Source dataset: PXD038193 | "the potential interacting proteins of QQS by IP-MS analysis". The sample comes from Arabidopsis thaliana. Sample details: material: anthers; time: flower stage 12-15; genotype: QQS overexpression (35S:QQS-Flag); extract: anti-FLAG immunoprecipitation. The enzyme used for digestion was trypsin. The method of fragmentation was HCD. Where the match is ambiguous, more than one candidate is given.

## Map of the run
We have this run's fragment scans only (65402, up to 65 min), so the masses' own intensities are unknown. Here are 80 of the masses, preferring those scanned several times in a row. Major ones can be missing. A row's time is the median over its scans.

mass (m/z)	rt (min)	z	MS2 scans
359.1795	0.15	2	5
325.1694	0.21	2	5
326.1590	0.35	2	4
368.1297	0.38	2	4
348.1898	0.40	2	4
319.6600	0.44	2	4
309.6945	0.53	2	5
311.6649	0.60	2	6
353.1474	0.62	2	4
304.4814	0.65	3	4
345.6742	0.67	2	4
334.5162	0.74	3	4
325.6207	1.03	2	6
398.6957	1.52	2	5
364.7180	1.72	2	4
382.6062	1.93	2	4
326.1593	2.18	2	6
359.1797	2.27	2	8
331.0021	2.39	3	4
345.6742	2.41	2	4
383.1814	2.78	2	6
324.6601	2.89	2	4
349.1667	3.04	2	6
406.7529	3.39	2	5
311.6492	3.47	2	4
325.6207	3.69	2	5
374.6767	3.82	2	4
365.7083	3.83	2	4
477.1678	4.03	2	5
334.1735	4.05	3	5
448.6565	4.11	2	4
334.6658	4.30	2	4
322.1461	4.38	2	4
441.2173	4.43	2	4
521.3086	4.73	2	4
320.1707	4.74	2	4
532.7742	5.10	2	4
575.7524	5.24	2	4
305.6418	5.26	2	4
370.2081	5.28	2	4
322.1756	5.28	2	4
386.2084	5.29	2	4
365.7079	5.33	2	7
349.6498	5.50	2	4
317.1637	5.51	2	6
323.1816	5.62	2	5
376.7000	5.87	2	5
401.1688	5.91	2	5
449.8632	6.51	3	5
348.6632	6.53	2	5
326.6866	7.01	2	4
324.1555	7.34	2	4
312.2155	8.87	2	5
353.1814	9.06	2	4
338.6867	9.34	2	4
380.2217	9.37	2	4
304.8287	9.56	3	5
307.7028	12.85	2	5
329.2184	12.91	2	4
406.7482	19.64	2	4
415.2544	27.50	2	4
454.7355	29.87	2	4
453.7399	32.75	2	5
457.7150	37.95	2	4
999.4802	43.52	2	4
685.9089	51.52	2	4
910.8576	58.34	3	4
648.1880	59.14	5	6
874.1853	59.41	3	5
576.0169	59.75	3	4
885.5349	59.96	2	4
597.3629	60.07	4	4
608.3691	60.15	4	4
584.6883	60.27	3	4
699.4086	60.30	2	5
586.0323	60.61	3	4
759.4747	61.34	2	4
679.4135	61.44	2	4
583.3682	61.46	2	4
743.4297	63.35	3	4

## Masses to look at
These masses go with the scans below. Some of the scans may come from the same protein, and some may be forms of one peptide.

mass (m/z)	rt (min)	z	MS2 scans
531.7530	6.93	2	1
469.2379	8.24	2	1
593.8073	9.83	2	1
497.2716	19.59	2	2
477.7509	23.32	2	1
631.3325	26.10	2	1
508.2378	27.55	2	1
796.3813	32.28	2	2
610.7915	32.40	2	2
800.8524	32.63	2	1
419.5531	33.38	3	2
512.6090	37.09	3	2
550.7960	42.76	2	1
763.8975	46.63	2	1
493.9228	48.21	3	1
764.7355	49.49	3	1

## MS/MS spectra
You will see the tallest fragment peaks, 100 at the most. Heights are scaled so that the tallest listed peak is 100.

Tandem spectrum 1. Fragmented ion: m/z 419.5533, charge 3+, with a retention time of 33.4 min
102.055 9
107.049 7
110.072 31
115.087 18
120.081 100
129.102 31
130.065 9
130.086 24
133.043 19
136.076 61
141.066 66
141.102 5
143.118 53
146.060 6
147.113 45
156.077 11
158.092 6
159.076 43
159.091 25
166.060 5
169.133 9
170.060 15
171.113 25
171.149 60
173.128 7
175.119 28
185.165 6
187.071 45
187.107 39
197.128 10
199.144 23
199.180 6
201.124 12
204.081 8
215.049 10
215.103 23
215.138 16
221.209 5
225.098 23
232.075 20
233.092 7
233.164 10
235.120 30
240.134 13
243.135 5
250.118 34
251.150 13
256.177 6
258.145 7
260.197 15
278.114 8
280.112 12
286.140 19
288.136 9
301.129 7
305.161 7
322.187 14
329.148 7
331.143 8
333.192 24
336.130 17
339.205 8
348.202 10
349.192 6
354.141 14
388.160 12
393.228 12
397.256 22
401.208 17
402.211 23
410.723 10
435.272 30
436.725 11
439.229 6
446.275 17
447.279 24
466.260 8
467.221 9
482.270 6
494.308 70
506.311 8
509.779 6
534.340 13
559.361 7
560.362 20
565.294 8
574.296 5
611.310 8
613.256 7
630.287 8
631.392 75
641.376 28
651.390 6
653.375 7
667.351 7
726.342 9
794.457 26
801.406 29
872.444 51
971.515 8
Assigned peaks: 147.113 -> y1 | 260.197 -> y2 | 397.256 -> y3 | 494.308 -> y4 | 641.376 -> y5 | 801.406 -> y6 | 401.208 -> y6^2+ | 872.444 -> y7 | 436.725 -> y7^2+ | 971.515 -> y8 | 187.071 -> b2 | 286.140 -> b3 | 129.102 -> y1-H2O | 130.086 -> y1-NH3 | 159.076 -> a2 | 258.145 -> a3 | 331.143 -> int. VAC[Carbamidomethyl] | 348.202 -> int. PHL | 110.072 -> imm. H | 120.081 -> imm. F | 133.043 -> imm. C(cam)
Assignment: ADVVAC[Carbamidomethyl]FPHLK
Assignment confidence: 0.99
Competing matches: none in contention
From: Uncharacterized protein At2g23090 (At2g23090, O64818)

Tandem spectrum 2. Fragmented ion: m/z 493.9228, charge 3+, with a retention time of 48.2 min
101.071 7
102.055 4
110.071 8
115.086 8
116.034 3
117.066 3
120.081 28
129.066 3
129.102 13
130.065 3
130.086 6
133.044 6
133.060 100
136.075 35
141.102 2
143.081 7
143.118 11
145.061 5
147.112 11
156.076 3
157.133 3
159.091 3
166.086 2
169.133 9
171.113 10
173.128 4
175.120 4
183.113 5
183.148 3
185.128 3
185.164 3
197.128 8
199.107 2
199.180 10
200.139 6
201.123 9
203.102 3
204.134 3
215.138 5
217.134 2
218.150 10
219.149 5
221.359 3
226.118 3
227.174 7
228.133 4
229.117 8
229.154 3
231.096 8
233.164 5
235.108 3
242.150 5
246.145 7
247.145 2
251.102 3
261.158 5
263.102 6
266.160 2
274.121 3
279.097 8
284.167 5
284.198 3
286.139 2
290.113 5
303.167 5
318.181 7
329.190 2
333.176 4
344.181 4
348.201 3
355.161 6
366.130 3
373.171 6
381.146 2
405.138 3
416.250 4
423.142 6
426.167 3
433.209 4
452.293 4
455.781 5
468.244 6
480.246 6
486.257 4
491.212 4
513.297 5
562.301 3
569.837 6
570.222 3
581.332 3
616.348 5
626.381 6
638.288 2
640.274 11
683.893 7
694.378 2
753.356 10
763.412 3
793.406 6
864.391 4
Assigned peaks: 147.112 -> y1 | 218.150 -> y2 | 333.176 -> y3 | 480.246 -> y4 | 640.274 -> y5 | 753.356 -> y6 | 143.081 -> b2 | 373.171 -> b4 | 486.257 -> b5 | 129.102 -> y1-H2O | 130.086 -> y1-NH3 | 200.139 -> y2-H2O | 201.123 -> y2-NH3 | 864.391 -> y7-NH3 | 226.118 -> b3-H2O | 355.161 -> b4-H2O | 468.244 -> b5-H2O | 581.332 -> b6-H2O | 115.086 -> a2 | 344.181 -> int. TEI | 101.071 -> imm. Q | 102.055 -> imm. E | 120.081 -> imm. F | 133.044 -> imm. C(cam)
Assignment: AATEILQLC[Carbamidomethyl]FDAK
Assignment confidence: 0.99
Competing matches: none in contention
From: 26S proteasome non-ATPase regulatory subunit 12 homolog A (RPN5A, Q9FIB6)

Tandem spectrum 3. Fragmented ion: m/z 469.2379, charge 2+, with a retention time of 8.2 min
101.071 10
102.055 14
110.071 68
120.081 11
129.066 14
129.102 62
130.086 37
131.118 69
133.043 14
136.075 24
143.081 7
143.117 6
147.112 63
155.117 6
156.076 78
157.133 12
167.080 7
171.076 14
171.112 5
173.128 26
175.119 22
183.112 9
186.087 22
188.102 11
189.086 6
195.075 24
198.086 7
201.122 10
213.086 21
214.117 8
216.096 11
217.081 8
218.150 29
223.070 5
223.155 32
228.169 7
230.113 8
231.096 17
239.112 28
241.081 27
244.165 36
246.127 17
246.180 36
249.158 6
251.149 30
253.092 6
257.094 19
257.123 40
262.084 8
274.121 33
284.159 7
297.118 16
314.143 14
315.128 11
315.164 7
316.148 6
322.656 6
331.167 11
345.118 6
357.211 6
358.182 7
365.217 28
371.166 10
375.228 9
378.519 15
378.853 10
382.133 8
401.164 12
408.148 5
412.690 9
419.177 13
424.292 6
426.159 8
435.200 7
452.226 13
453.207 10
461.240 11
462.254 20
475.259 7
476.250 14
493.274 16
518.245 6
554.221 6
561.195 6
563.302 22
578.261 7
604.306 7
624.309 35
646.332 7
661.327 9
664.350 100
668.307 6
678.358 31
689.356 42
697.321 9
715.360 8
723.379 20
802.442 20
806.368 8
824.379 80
Assigned peaks: 147.112 -> y1 | 246.180 -> y2 | 462.254 -> y4 | 563.302 -> y5 | 664.350 -> y6 | 824.379 -> y7 | 412.690 -> y7^2+ | 274.121 -> b2 | 129.102 -> y1-H2O | 130.086 -> y1-NH3 | 228.169 -> y2-H2O | 357.211 -> y3-H2O | 806.368 -> y7-H2O | 246.127 -> a2 | 316.148 -> int. SEV | 419.177 -> int. TTSE | 102.055 -> imm. E | 133.043 -> imm. C(cam)
Assignment: IC[Carbamidomethyl]TTSEVK
Assignment confidence: 0.99
Competing matches: none in contention
From: Uncharacterized protein At2g23090 (At2g23090, O64818)

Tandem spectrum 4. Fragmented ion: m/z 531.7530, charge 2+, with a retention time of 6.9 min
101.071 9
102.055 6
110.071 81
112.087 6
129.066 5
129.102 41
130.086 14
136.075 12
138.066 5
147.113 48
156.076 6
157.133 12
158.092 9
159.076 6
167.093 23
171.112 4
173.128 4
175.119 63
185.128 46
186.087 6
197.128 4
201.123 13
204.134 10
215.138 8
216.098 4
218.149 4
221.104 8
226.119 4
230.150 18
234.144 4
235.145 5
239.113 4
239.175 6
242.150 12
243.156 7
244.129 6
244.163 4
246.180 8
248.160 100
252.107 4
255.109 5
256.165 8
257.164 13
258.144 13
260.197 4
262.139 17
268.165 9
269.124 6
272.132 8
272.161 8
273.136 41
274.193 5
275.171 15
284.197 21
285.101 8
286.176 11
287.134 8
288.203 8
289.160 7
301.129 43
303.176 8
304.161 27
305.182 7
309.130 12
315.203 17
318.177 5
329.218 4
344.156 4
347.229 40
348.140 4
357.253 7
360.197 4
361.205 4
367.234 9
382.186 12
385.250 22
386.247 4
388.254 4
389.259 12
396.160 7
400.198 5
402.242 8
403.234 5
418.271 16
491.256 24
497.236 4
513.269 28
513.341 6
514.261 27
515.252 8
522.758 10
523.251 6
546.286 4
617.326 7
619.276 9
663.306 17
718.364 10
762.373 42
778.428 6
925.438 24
Assigned peaks: 175.119 -> y1 | 491.256 -> y5 | 663.306 -> y7 | 762.373 -> y8 | 925.438 -> y9 | 301.129 -> b2 | 400.198 -> b3 | 158.092 -> y1-NH3 | 382.186 -> b3-H2O | 273.136 -> a2 | 216.098 -> int. GGT | 110.071 -> imm. H | 112.087 -> imm. R-NH3 | 136.075 -> imm. Y
Assignment: HYVGDGGTTR
Assignment confidence: 0.99
Competing matches: none in contention
From: Glycosyl hydrolase family protein (BGLC3, A0A1P8B9U3)

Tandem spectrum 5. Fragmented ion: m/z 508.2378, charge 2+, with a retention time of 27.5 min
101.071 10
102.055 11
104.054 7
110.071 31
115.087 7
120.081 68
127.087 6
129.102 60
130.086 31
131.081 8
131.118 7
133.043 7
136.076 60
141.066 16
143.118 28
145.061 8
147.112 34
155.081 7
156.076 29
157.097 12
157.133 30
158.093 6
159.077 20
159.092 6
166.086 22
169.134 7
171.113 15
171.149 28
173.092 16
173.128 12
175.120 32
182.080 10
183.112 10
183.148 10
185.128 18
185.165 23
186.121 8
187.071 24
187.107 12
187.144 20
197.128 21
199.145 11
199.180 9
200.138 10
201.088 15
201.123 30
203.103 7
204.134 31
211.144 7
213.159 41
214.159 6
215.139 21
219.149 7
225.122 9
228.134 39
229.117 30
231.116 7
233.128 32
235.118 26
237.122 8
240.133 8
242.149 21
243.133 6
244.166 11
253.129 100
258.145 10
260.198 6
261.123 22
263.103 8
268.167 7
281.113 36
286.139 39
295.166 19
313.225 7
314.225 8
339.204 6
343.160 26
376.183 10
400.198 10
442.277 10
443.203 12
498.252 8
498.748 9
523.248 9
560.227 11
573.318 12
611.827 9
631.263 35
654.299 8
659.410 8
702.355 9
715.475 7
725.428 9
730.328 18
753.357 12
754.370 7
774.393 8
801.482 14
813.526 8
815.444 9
Compared with scan 1, the neutral mass is about 241.18 Da lighter. Shared peaks include scan 1's b2 and b3. Shifted by that mass: scan 1's y3 to 156.076 (y1 here), y4 to 253.129 (y2 here), y5 to 400.198 (y3 here), y6 to 560.227 (y4 here), y7 to 631.263 (y5 here).
Assigned peaks: 156.076 -> y1 | 253.129 -> y2 | 400.198 -> y3 | 560.227 -> y4 | 631.263 -> y5 | 730.328 -> y6 | 187.071 -> b2 | 286.139 -> b3 | 235.118 -> y2-H2O | 159.077 -> a2 | 258.145 -> a3 | 110.071 -> imm. H | 120.081 -> imm. F | 133.043 -> imm. C(cam)
Assignment: ADVVAC[Carbamidomethyl]FPH
Assignment confidence: 0.99
Competing matches: none in contention
From: Uncharacterized protein At2g23090 (At2g23090, O64818)

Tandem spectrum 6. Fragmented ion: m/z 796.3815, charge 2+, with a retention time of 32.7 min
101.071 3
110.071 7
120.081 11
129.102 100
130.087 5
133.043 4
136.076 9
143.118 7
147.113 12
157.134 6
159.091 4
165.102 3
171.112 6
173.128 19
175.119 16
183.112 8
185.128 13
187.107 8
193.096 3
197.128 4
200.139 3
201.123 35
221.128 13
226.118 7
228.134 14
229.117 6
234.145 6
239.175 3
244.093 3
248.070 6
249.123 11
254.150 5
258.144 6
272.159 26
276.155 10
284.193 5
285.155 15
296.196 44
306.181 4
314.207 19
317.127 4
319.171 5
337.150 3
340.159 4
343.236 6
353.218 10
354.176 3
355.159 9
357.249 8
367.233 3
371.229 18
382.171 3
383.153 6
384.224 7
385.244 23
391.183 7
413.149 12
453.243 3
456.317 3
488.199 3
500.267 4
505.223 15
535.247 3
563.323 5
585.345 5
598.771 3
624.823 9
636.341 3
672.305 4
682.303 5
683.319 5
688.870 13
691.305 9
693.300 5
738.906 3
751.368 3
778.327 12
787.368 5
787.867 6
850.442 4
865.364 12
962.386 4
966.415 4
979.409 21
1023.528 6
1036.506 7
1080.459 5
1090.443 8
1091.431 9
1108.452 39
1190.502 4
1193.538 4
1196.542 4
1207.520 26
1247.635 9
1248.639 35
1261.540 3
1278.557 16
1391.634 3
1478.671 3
Assigned peaks: 147.113 -> y1 | 276.155 -> y2 | 391.183 -> y3 | 505.223 -> y4 | 691.305 -> y5 | 865.364 -> y7 | 979.409 -> y8 | 1108.452 -> y9 | 1207.520 -> y10 | 1278.557 -> y11 | 1391.634 -> y12 | 1478.671 -> y13 | 201.123 -> b2 | 314.207 -> b3 | 385.244 -> b4 | 129.102 -> y1-H2O | 130.087 -> y1-NH3 | 258.144 -> y2-H2O | 488.199 -> y4-NH3 | 962.386 -> y8-NH3 | 1090.443 -> y9-H2O | 1091.431 -> y9-NH3 | 1190.502 -> y10-NH3 | 1261.540 -> y11-NH3 | 183.112 -> b2-H2O | 296.196 -> b3-H2O | 367.233 -> b4-H2O | 173.128 -> a2 | 357.249 -> a4 | 787.867 -> prec-NH3^2+ | 143.118 -> int. AV-CO | 157.134 -> int. LA-CO | 171.112 -> int. AV | 185.128 -> int. LA | 229.117 -> int. VE | 244.093 -> int. EN | 254.150 -> int. SLA-H2O | 272.159 -> int. SLA | 371.229 -> int. SLAV | 159.091 -> imm. W
Assignment: ISLAVENSSWNDEK
Assignment confidence: 0.99
Competing matches: none in contention
From: Magnesium-chelatase subunit ChlH, chloroplastic (CHLH, Q9FNB0)

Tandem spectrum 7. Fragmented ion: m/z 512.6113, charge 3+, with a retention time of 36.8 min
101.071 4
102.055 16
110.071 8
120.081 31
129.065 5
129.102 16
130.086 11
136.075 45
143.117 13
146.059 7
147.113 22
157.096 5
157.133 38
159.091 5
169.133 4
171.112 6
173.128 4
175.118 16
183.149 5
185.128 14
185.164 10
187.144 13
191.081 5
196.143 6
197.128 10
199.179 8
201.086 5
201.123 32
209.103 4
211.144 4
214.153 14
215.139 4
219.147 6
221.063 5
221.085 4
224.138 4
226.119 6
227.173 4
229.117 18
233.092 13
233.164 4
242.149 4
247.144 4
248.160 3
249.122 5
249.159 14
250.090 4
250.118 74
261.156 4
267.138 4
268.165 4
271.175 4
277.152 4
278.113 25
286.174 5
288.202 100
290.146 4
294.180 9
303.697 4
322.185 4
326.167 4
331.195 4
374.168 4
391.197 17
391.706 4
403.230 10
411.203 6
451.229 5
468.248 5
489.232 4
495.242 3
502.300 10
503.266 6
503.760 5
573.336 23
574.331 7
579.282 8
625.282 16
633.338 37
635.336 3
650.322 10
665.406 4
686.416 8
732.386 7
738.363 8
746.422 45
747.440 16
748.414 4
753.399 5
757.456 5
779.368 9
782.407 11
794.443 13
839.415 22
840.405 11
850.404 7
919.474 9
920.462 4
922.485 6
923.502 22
Assigned peaks: 175.118 -> y1 | 288.202 -> y2 | 403.230 -> y3 | 573.336 -> y5 | 686.416 -> y6 | 757.456 -> y7 | 209.103 -> b2 | 322.185 -> b3 | 451.229 -> b4 | 226.119 -> b4^2+ | 579.282 -> b5 | 290.146 -> b5^2+ | 650.322 -> b6 | 779.368 -> b7 | 850.404 -> b8 | 271.175 -> y2-NH3 | 242.149 -> int. ALG | 101.071 -> imm. Q | 102.055 -> imm. E | 110.071 -> imm. H
Assignment: HALEQAEALGIDIR
Assignment confidence: 0.99
Competing matches: none in contention
From: Magnesium-chelatase subunit ChlH, chloroplastic (CHLH, Q9FNB0)
Looks chimeric with: ALTLSDFEK, charge 2, m/z 512.27; its peaks: 147.113 -> y1 | 185.128 -> b2 | 286.174 -> b3 | 625.282 -> y5 | 738.363 -> y6 | 839.415 -> y7

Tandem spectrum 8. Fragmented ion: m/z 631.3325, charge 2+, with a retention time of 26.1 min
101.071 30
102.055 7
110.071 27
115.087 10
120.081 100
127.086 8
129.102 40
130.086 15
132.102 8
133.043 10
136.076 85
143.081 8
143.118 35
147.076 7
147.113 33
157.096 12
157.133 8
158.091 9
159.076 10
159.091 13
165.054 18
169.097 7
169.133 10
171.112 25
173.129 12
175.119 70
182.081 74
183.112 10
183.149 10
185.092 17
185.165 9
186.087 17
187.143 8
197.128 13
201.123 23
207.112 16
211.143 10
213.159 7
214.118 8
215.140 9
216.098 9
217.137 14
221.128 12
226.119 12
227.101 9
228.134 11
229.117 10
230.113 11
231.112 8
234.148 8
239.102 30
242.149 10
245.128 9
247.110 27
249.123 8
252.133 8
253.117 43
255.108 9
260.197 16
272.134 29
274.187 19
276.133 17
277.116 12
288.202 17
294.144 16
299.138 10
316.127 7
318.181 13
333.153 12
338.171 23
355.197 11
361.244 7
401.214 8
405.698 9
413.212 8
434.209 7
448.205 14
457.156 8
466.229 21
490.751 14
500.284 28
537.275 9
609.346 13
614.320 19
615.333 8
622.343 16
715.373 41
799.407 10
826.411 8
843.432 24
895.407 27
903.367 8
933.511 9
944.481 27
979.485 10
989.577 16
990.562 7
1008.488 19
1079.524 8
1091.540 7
Assigned peaks: 175.119 -> y1 | 274.187 -> y2 | 500.284 -> y4 | 614.320 -> y5 | 715.373 -> y6 | 843.432 -> y7 | 944.481 -> y8 | 1091.540 -> y9 | 171.112 -> b2 | 318.181 -> b3 | 158.091 -> y1-NH3 | 826.411 -> y7-NH3 | 413.212 -> y7-H2O^2+ | 537.275 -> y9-H2O^2+ | 401.214 -> b4-H2O | 143.118 -> a2 | 101.071 -> imm. Q | 102.055 -> imm. E | 120.081 -> imm. F
Assignment: GLFTQTNPEVR
Assignment confidence: 0.99
Competing matches: none in contention
From: Magnesium-chelatase subunit ChlH, chloroplastic (CHLH, Q9FNB0)

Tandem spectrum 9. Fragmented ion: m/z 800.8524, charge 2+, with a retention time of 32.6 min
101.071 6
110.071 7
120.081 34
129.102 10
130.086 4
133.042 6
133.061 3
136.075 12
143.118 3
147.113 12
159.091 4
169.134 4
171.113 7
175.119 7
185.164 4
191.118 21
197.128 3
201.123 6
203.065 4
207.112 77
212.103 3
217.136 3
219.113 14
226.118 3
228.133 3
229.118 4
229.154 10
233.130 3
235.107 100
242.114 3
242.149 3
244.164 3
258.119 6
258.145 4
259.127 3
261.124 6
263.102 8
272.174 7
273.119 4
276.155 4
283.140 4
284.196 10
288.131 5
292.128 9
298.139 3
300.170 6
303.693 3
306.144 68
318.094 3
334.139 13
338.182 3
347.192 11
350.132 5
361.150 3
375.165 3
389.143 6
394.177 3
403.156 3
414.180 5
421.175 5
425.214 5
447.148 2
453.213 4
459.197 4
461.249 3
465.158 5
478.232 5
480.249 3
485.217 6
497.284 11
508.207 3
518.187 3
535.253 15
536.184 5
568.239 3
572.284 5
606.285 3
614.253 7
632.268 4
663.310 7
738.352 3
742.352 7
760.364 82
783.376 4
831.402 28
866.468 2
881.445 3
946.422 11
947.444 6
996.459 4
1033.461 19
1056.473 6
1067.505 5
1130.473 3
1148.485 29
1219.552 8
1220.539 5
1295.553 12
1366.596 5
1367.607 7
Assigned peaks: 147.113 -> y1 | 276.155 -> y2 | 347.192 -> y3 | 478.232 -> y4 | 535.253 -> y5 | 606.285 -> y6 | 663.310 -> y7 | 760.364 -> y8 | 831.402 -> y9 | 946.422 -> y10 | 1033.461 -> y11 | 1148.485 -> y12 | 1295.553 -> y13 | 1366.596 -> y14 | 235.107 -> b2 | 306.144 -> b3 | 453.213 -> b4 | 568.239 -> b5 | 129.102 -> y1-H2O | 130.086 -> y1-NH3 | 258.145 -> y2-H2O | 259.127 -> y2-NH3 | 742.352 -> y8-H2O | 1130.473 -> y12-H2O | 288.131 -> b3-H2O | 207.112 -> a2 | 425.214 -> a4 | 191.118 -> int. FA-CO | 203.065 -> int. DS | 219.113 -> int. FA | 226.118 -> int. APG | 263.102 -> int. FD | 283.140 -> int. PGAG | 318.094 -> int. DSD | 334.139 -> int. AFD | 350.132 -> int. FDS | 414.180 -> int. PGAGM | 465.158 -> int. FDSD | 485.217 -> int. PGAGMA | 120.081 -> imm. F | 1367.607 -> y14 isotope
Assignment: SFAFDSDAPGAGMAEK
Assignment confidence: 0.99
Competing matches: none in contention
From: Magnesium-chelatase subunit ChlH, chloroplastic (CHLH, Q9FNB0)

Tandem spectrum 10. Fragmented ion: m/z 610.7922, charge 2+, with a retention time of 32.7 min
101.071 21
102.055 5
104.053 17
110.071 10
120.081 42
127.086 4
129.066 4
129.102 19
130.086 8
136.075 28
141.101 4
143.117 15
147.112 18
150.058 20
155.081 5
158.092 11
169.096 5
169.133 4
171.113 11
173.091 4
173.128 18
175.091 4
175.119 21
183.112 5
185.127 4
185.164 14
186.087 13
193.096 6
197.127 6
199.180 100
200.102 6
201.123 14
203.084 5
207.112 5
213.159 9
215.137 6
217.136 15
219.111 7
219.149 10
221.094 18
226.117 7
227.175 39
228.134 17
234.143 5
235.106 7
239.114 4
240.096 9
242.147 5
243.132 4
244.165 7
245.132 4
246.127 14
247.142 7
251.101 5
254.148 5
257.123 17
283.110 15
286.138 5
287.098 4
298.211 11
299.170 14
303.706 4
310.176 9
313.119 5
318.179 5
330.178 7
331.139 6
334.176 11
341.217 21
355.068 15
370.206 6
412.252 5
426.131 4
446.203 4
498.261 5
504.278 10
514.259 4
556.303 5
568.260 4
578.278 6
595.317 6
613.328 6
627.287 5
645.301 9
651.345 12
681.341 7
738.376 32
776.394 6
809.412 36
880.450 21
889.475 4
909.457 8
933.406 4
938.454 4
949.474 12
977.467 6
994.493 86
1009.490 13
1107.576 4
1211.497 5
Assigned peaks: 150.058 -> y1 | 221.094 -> y2 | 200.102 -> b2 | 299.170 -> b3 | 514.259 -> b5 | 645.301 -> b6 | 203.084 -> y2-H2O | 331.139 -> y3-H2O | 627.287 -> b6-H2O | 101.071 -> a1 | 104.053 -> imm. M
Assignment: QAVQSMVQQAM
Assignment confidence: 0.65
Competing matches: anything else 0.35
From: 26S proteasome non-ATPase regulatory subunit 12 homolog A (RPN5A, Q9FIB6) (or a close relative), if the peptide is right

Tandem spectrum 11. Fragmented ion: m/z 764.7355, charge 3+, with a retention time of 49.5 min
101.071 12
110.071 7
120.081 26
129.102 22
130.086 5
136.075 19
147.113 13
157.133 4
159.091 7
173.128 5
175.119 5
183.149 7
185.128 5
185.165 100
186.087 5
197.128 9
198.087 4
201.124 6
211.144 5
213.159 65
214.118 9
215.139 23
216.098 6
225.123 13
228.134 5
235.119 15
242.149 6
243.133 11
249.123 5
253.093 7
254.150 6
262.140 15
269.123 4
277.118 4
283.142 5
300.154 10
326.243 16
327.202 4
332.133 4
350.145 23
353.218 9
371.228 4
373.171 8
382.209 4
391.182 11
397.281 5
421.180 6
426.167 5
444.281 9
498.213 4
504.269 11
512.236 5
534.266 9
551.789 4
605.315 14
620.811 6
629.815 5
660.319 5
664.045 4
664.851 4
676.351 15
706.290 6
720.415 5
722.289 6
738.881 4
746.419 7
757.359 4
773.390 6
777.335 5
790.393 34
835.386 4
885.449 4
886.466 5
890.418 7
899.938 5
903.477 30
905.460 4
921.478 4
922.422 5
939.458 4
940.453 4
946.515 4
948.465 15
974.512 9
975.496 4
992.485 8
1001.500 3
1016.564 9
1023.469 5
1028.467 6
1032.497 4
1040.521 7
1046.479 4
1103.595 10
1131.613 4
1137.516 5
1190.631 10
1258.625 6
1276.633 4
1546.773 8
Assigned peaks: 147.113 -> y1 | 262.140 -> y2 | 391.182 -> y3 | 504.269 -> y4 | 605.315 -> y5 | 676.351 -> y6 | 790.393 -> y7 | 903.477 -> y8 | 1016.564 -> y9 | 1103.595 -> y10 | 1190.631 -> y11 | 1546.773 -> y14 | 899.938 -> y16^2+ | 948.465 -> y17^2+ | 1040.521 -> y19^2+ | 213.159 -> b2 | 326.243 -> b3 | 397.281 -> b4 | 746.419 -> b7 | 974.512 -> b9 | 551.789 -> b10^2+ | 1276.633 -> b12 | 129.102 -> y1-H2O | 130.086 -> y1-NH3 | 373.171 -> y3-H2O | 939.458 -> y17-H2O^2+ | 1258.625 -> b12-H2O | 629.815 -> b12-H2O^2+ | 185.165 -> a2 | 946.515 -> a9 | 157.133 -> int. LA-CO | 173.128 -> int. SL-CO | 185.128 -> int. LA | 186.087 -> int. NA | 197.128 -> int. TL-H2O | 198.087 -> int. QS-H2O | 201.124 -> int. SL | 215.139 -> int. TL | 216.098 -> int. QS | 225.123 -> int. LE-H2O | 228.134 -> int. LN | 235.119 -> int. PH | 243.133 -> int. LE | 253.093 -> int. HD | 350.145 -> int. PHD | 421.180 -> int. APHD | 101.071 -> imm. Q | 110.071 -> imm. H
Assignment: LVLAPHDPMQSSLLNATLEDK
Assignment confidence: 0.99
Competing matches: none in contention
From: 26S proteasome non-ATPase regulatory subunit 12 homolog A (RPN5A, Q9FIB6)

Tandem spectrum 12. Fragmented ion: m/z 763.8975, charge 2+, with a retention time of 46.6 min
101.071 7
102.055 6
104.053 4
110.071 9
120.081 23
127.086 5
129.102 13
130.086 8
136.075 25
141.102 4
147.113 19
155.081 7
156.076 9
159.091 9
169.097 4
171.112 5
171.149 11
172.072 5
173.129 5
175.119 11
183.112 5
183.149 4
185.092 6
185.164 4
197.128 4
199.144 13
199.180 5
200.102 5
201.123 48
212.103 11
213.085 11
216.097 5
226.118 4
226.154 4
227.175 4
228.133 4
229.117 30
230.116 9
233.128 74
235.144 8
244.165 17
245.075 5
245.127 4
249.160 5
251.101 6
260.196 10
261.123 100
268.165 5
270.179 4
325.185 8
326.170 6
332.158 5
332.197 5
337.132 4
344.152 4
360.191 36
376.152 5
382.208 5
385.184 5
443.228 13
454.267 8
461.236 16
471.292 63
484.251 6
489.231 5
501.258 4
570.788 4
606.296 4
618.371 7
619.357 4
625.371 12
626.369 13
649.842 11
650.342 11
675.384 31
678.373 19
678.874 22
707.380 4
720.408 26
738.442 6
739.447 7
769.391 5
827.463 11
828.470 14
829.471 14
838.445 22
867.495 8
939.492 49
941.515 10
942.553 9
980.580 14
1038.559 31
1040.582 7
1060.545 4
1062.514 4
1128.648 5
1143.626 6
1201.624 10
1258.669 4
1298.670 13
Assigned peaks: 147.113 -> y1 | 260.196 -> y2 | 471.292 -> y4 | 675.384 -> y6 | 838.445 -> y7 | 939.492 -> y8 | 1038.559 -> y9 | 1201.624 -> y10 | 1298.670 -> y11 | 649.842 -> y11^2+ | 229.117 -> b2 | 326.170 -> b3 | 489.231 -> b4 | 129.102 -> y1-H2O | 130.086 -> y1-NH3 | 454.267 -> y4-NH3 | 201.123 -> a2 | 461.236 -> a4 | 325.185 -> int. PNL | 360.191 -> int. PYV | 102.055 -> imm. E | 120.081 -> imm. F | 136.075 -> imm. Y | 650.342 -> y11^2+ isotope
Assignment: VEPYVTYGFPNLK
Assignment confidence: 0.99
Competing matches: none in contention
From: Large ribosomal subunit protein uL30y (RPL7B, P60040)

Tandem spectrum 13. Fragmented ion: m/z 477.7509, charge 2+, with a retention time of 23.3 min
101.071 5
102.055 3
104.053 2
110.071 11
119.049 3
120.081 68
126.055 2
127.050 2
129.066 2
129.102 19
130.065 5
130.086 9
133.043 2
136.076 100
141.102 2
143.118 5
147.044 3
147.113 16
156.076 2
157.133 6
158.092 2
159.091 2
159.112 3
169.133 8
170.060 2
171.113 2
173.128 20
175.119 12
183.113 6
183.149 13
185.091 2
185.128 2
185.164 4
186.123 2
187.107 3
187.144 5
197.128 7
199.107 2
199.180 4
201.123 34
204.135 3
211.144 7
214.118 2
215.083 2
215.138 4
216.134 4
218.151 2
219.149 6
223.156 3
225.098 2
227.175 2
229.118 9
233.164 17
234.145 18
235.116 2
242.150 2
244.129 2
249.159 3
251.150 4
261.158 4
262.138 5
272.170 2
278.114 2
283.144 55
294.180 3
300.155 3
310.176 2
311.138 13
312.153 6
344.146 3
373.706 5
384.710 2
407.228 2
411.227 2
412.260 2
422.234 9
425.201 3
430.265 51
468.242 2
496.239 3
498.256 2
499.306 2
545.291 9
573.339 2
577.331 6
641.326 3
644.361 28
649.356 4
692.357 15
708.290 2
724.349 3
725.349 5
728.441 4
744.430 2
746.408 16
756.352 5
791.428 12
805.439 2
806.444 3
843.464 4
Assigned peaks: 147.113 -> y1 | 234.145 -> y2 | 430.265 -> y4 | 545.291 -> y5 | 644.361 -> y6 | 791.428 -> y7 | 311.138 -> b2 | 129.102 -> y1-H2O | 130.086 -> y1-NH3 | 216.134 -> y2-H2O | 283.144 -> a2 | 159.112 -> int. VS-CO | 169.133 -> int. PV-CO | 187.107 -> int. VS | 197.128 -> int. PV | 312.153 -> int. VDP | 120.081 -> imm. F | 136.076 -> imm. Y
Assignment: YFVDPVSK
Assignment confidence: 0.99
Competing matches: none in contention
From: Magnesium-chelatase subunit ChlH, chloroplastic (CHLH, Q9FNB0)

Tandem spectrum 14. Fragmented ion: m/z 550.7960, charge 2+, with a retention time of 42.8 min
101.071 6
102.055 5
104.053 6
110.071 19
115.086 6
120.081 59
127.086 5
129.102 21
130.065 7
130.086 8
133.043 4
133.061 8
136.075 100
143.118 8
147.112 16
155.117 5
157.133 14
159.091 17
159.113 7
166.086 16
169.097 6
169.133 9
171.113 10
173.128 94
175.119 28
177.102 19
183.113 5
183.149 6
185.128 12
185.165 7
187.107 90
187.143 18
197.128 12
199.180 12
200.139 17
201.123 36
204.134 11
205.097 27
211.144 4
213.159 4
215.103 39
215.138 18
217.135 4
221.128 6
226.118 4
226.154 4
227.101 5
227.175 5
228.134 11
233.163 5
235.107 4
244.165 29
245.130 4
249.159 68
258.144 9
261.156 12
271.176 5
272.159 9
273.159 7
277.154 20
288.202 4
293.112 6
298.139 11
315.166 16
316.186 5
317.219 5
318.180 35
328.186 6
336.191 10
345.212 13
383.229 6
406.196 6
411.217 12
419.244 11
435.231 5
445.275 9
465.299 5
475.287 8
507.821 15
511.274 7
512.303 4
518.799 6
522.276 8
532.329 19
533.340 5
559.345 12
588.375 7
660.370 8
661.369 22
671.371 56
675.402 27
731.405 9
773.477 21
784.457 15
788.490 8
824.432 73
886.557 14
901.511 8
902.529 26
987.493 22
Assigned peaks: 175.119 -> y1 | 288.202 -> y2 | 419.244 -> y3 | 532.329 -> y4 | 661.369 -> y5 | 824.432 -> y6 | 987.493 -> y7 | 277.154 -> b2 | 271.176 -> y2-NH3 | 249.159 -> a2 | 406.196 -> int. YEL | 102.055 -> imm. E | 104.053 -> imm. M | 136.075 -> imm. Y
Assignment: IYYELMIR
Assignment confidence: 0.99
Competing matches: none in contention
From: 26S proteasome non-ATPase regulatory subunit 12 homolog A (RPN5A, Q9FIB6) (or a close relative)
Looks chimeric with: DVLTITLTPK, charge 2, m/z 550.83; its peaks: 147.112 -> y1 | 215.103 -> b2 | 244.165 -> y2 | 328.186 -> b3 | 345.212 -> y3 | 559.345 -> y5 | 773.477 -> y7 | 886.557 -> y8

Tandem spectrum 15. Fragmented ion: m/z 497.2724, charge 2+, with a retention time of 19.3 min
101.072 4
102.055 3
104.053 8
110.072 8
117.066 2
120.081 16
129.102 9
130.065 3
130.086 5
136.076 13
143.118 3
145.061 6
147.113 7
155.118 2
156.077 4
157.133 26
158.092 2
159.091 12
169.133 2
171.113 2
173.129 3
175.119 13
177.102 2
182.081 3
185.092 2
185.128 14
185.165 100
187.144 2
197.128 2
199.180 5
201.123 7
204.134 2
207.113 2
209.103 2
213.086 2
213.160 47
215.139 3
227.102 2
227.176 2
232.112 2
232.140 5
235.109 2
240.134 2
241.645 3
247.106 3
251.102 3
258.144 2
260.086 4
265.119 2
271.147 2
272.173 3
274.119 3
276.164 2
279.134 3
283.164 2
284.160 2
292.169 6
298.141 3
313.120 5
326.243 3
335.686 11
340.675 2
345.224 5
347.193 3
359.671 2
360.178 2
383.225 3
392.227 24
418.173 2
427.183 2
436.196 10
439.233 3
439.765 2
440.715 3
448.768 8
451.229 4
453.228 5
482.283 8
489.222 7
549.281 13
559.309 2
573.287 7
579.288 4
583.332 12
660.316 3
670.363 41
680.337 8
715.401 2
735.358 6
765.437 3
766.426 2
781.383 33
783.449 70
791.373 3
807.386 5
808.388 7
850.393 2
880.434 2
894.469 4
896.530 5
Assigned peaks: 175.119 -> y1 | 451.229 -> y3 | 579.288 -> y4 | 680.337 -> y5 | 340.675 -> y5^2+ | 781.383 -> y6 | 894.469 -> y7 | 213.160 -> b2 | 158.092 -> y1-NH3 | 185.165 -> a2 | 101.072 -> imm. Q | 102.055 -> imm. E | 120.081 -> imm. F
Assignment: VLTTQFER
Assignment confidence: 0.99
Competing matches: none in contention
From: UPF0496 protein At3g28270 (At3g28270, Q9LHD9)
Looks chimeric with: SGDWIC[Carbamidomethyl]TR, charge 2, m/z 497.72; its peaks: 145.061 -> b2 | 260.086 -> b3 | 276.164 -> y2 | 436.196 -> y3 | 549.281 -> y4 | 735.358 -> y5 | 850.393 -> y6

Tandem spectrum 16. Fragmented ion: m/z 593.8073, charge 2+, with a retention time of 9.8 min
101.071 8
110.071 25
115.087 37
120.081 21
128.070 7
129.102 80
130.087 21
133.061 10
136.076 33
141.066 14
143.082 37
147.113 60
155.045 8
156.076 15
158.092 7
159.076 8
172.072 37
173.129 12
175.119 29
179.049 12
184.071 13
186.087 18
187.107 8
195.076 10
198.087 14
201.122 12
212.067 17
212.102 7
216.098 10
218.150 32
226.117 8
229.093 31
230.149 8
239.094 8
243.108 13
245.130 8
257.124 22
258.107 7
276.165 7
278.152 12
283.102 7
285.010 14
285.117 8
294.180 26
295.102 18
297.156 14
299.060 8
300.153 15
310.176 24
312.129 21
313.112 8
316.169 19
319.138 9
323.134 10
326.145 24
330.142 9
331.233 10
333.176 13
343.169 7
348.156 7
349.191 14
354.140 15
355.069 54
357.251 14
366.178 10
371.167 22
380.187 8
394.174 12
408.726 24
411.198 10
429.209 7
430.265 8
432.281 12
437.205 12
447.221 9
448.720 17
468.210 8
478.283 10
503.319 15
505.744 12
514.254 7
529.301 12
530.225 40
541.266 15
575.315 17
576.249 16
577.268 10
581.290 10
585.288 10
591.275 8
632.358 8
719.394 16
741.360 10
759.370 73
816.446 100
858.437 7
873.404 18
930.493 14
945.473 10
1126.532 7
Assigned peaks: 147.113 -> y1 | 218.150 -> y2 | 331.233 -> y3 | 432.281 -> y4 | 503.319 -> y5 | 632.358 -> y6 | 719.394 -> y7 | 816.446 -> y8 | 408.726 -> y8^2+ | 930.493 -> y9 | 143.082 -> b2 | 257.124 -> b3 | 371.167 -> b4 | 129.102 -> y1-H2O | 130.087 -> y1-NH3 | 201.122 -> y2-NH3 | 514.254 -> y10-NH3^2+ | 354.140 -> b4-NH3 | 115.087 -> a2 | 343.169 -> a4 | 585.288 -> prec-NH3^2+ | 326.145 -> int. NNP
Assignment: AANNPSEATIAK
Assignment confidence: 0.99
Competing matches: none in contention
From: Magnesium-chelatase subunit ChlH, chloroplastic (CHLH, Q9FNB0)

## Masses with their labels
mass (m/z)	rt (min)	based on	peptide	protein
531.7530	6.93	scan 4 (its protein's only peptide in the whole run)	HYVGDGGTTR	BGLC3 (rests on one peptide)
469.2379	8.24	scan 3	IC[Carbamidomethyl]TTSEVK	At2g23090
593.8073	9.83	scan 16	AANNPSEATIAK	CHLH
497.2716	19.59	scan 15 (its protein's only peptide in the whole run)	VLTTQFER	At3g28270 (rests on one peptide)
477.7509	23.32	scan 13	YFVDPVSK	CHLH
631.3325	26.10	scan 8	GLFTQTNPEVR	CHLH
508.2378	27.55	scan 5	ADVVAC[Carbamidomethyl]FPH	At2g23090
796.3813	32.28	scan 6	ISLAVENSSWNDEK	CHLH
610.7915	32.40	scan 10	QAVQSMVQQAM (uncertain)	RPN5A (or a close relative), if the peptide is right
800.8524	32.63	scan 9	SFAFDSDAPGAGMAEK	CHLH
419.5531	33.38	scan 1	ADVVAC[Carbamidomethyl]FPHLK	At2g23090
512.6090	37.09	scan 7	HALEQAEALGIDIR	CHLH
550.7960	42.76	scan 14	IYYELMIR	RPN5A (or a close relative)
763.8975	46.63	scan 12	VEPYVTYGFPNLK	RPL7B
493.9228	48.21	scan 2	AATEILQLC[Carbamidomethyl]FDAK	RPN5A
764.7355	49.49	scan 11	LVLAPHDPMQSSLLNATLEDK	RPN5A

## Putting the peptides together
- Scans 1, 3 and 5: 3 peptides of Uncharacterized protein At2g23090 (At2g23090, O64818). These scans cover residues 48-55 and 67-77 of its 78 residues.
- Scans 2, 11 and 14: 3 peptides of 26S proteasome non-ATPase regulatory subunit 12 homolog A (RPN5A, Q9FIB6). These scans cover residues 33-45, 215-222 and 264-284 of its 442 residues. 1 of the peptides could also come from a close relative. Scan 10 may belong here too.
- Scans 6, 7, 8, 9, 13 and 16: 6 peptides of Magnesium-chelatase subunit ChlH, chloroplastic (CHLH, Q9FNB0). These scans cover residues 55-65, 372-379, 701-712, 1123-1136, 1154-1167 and 1178-1193 of its 1381 residues.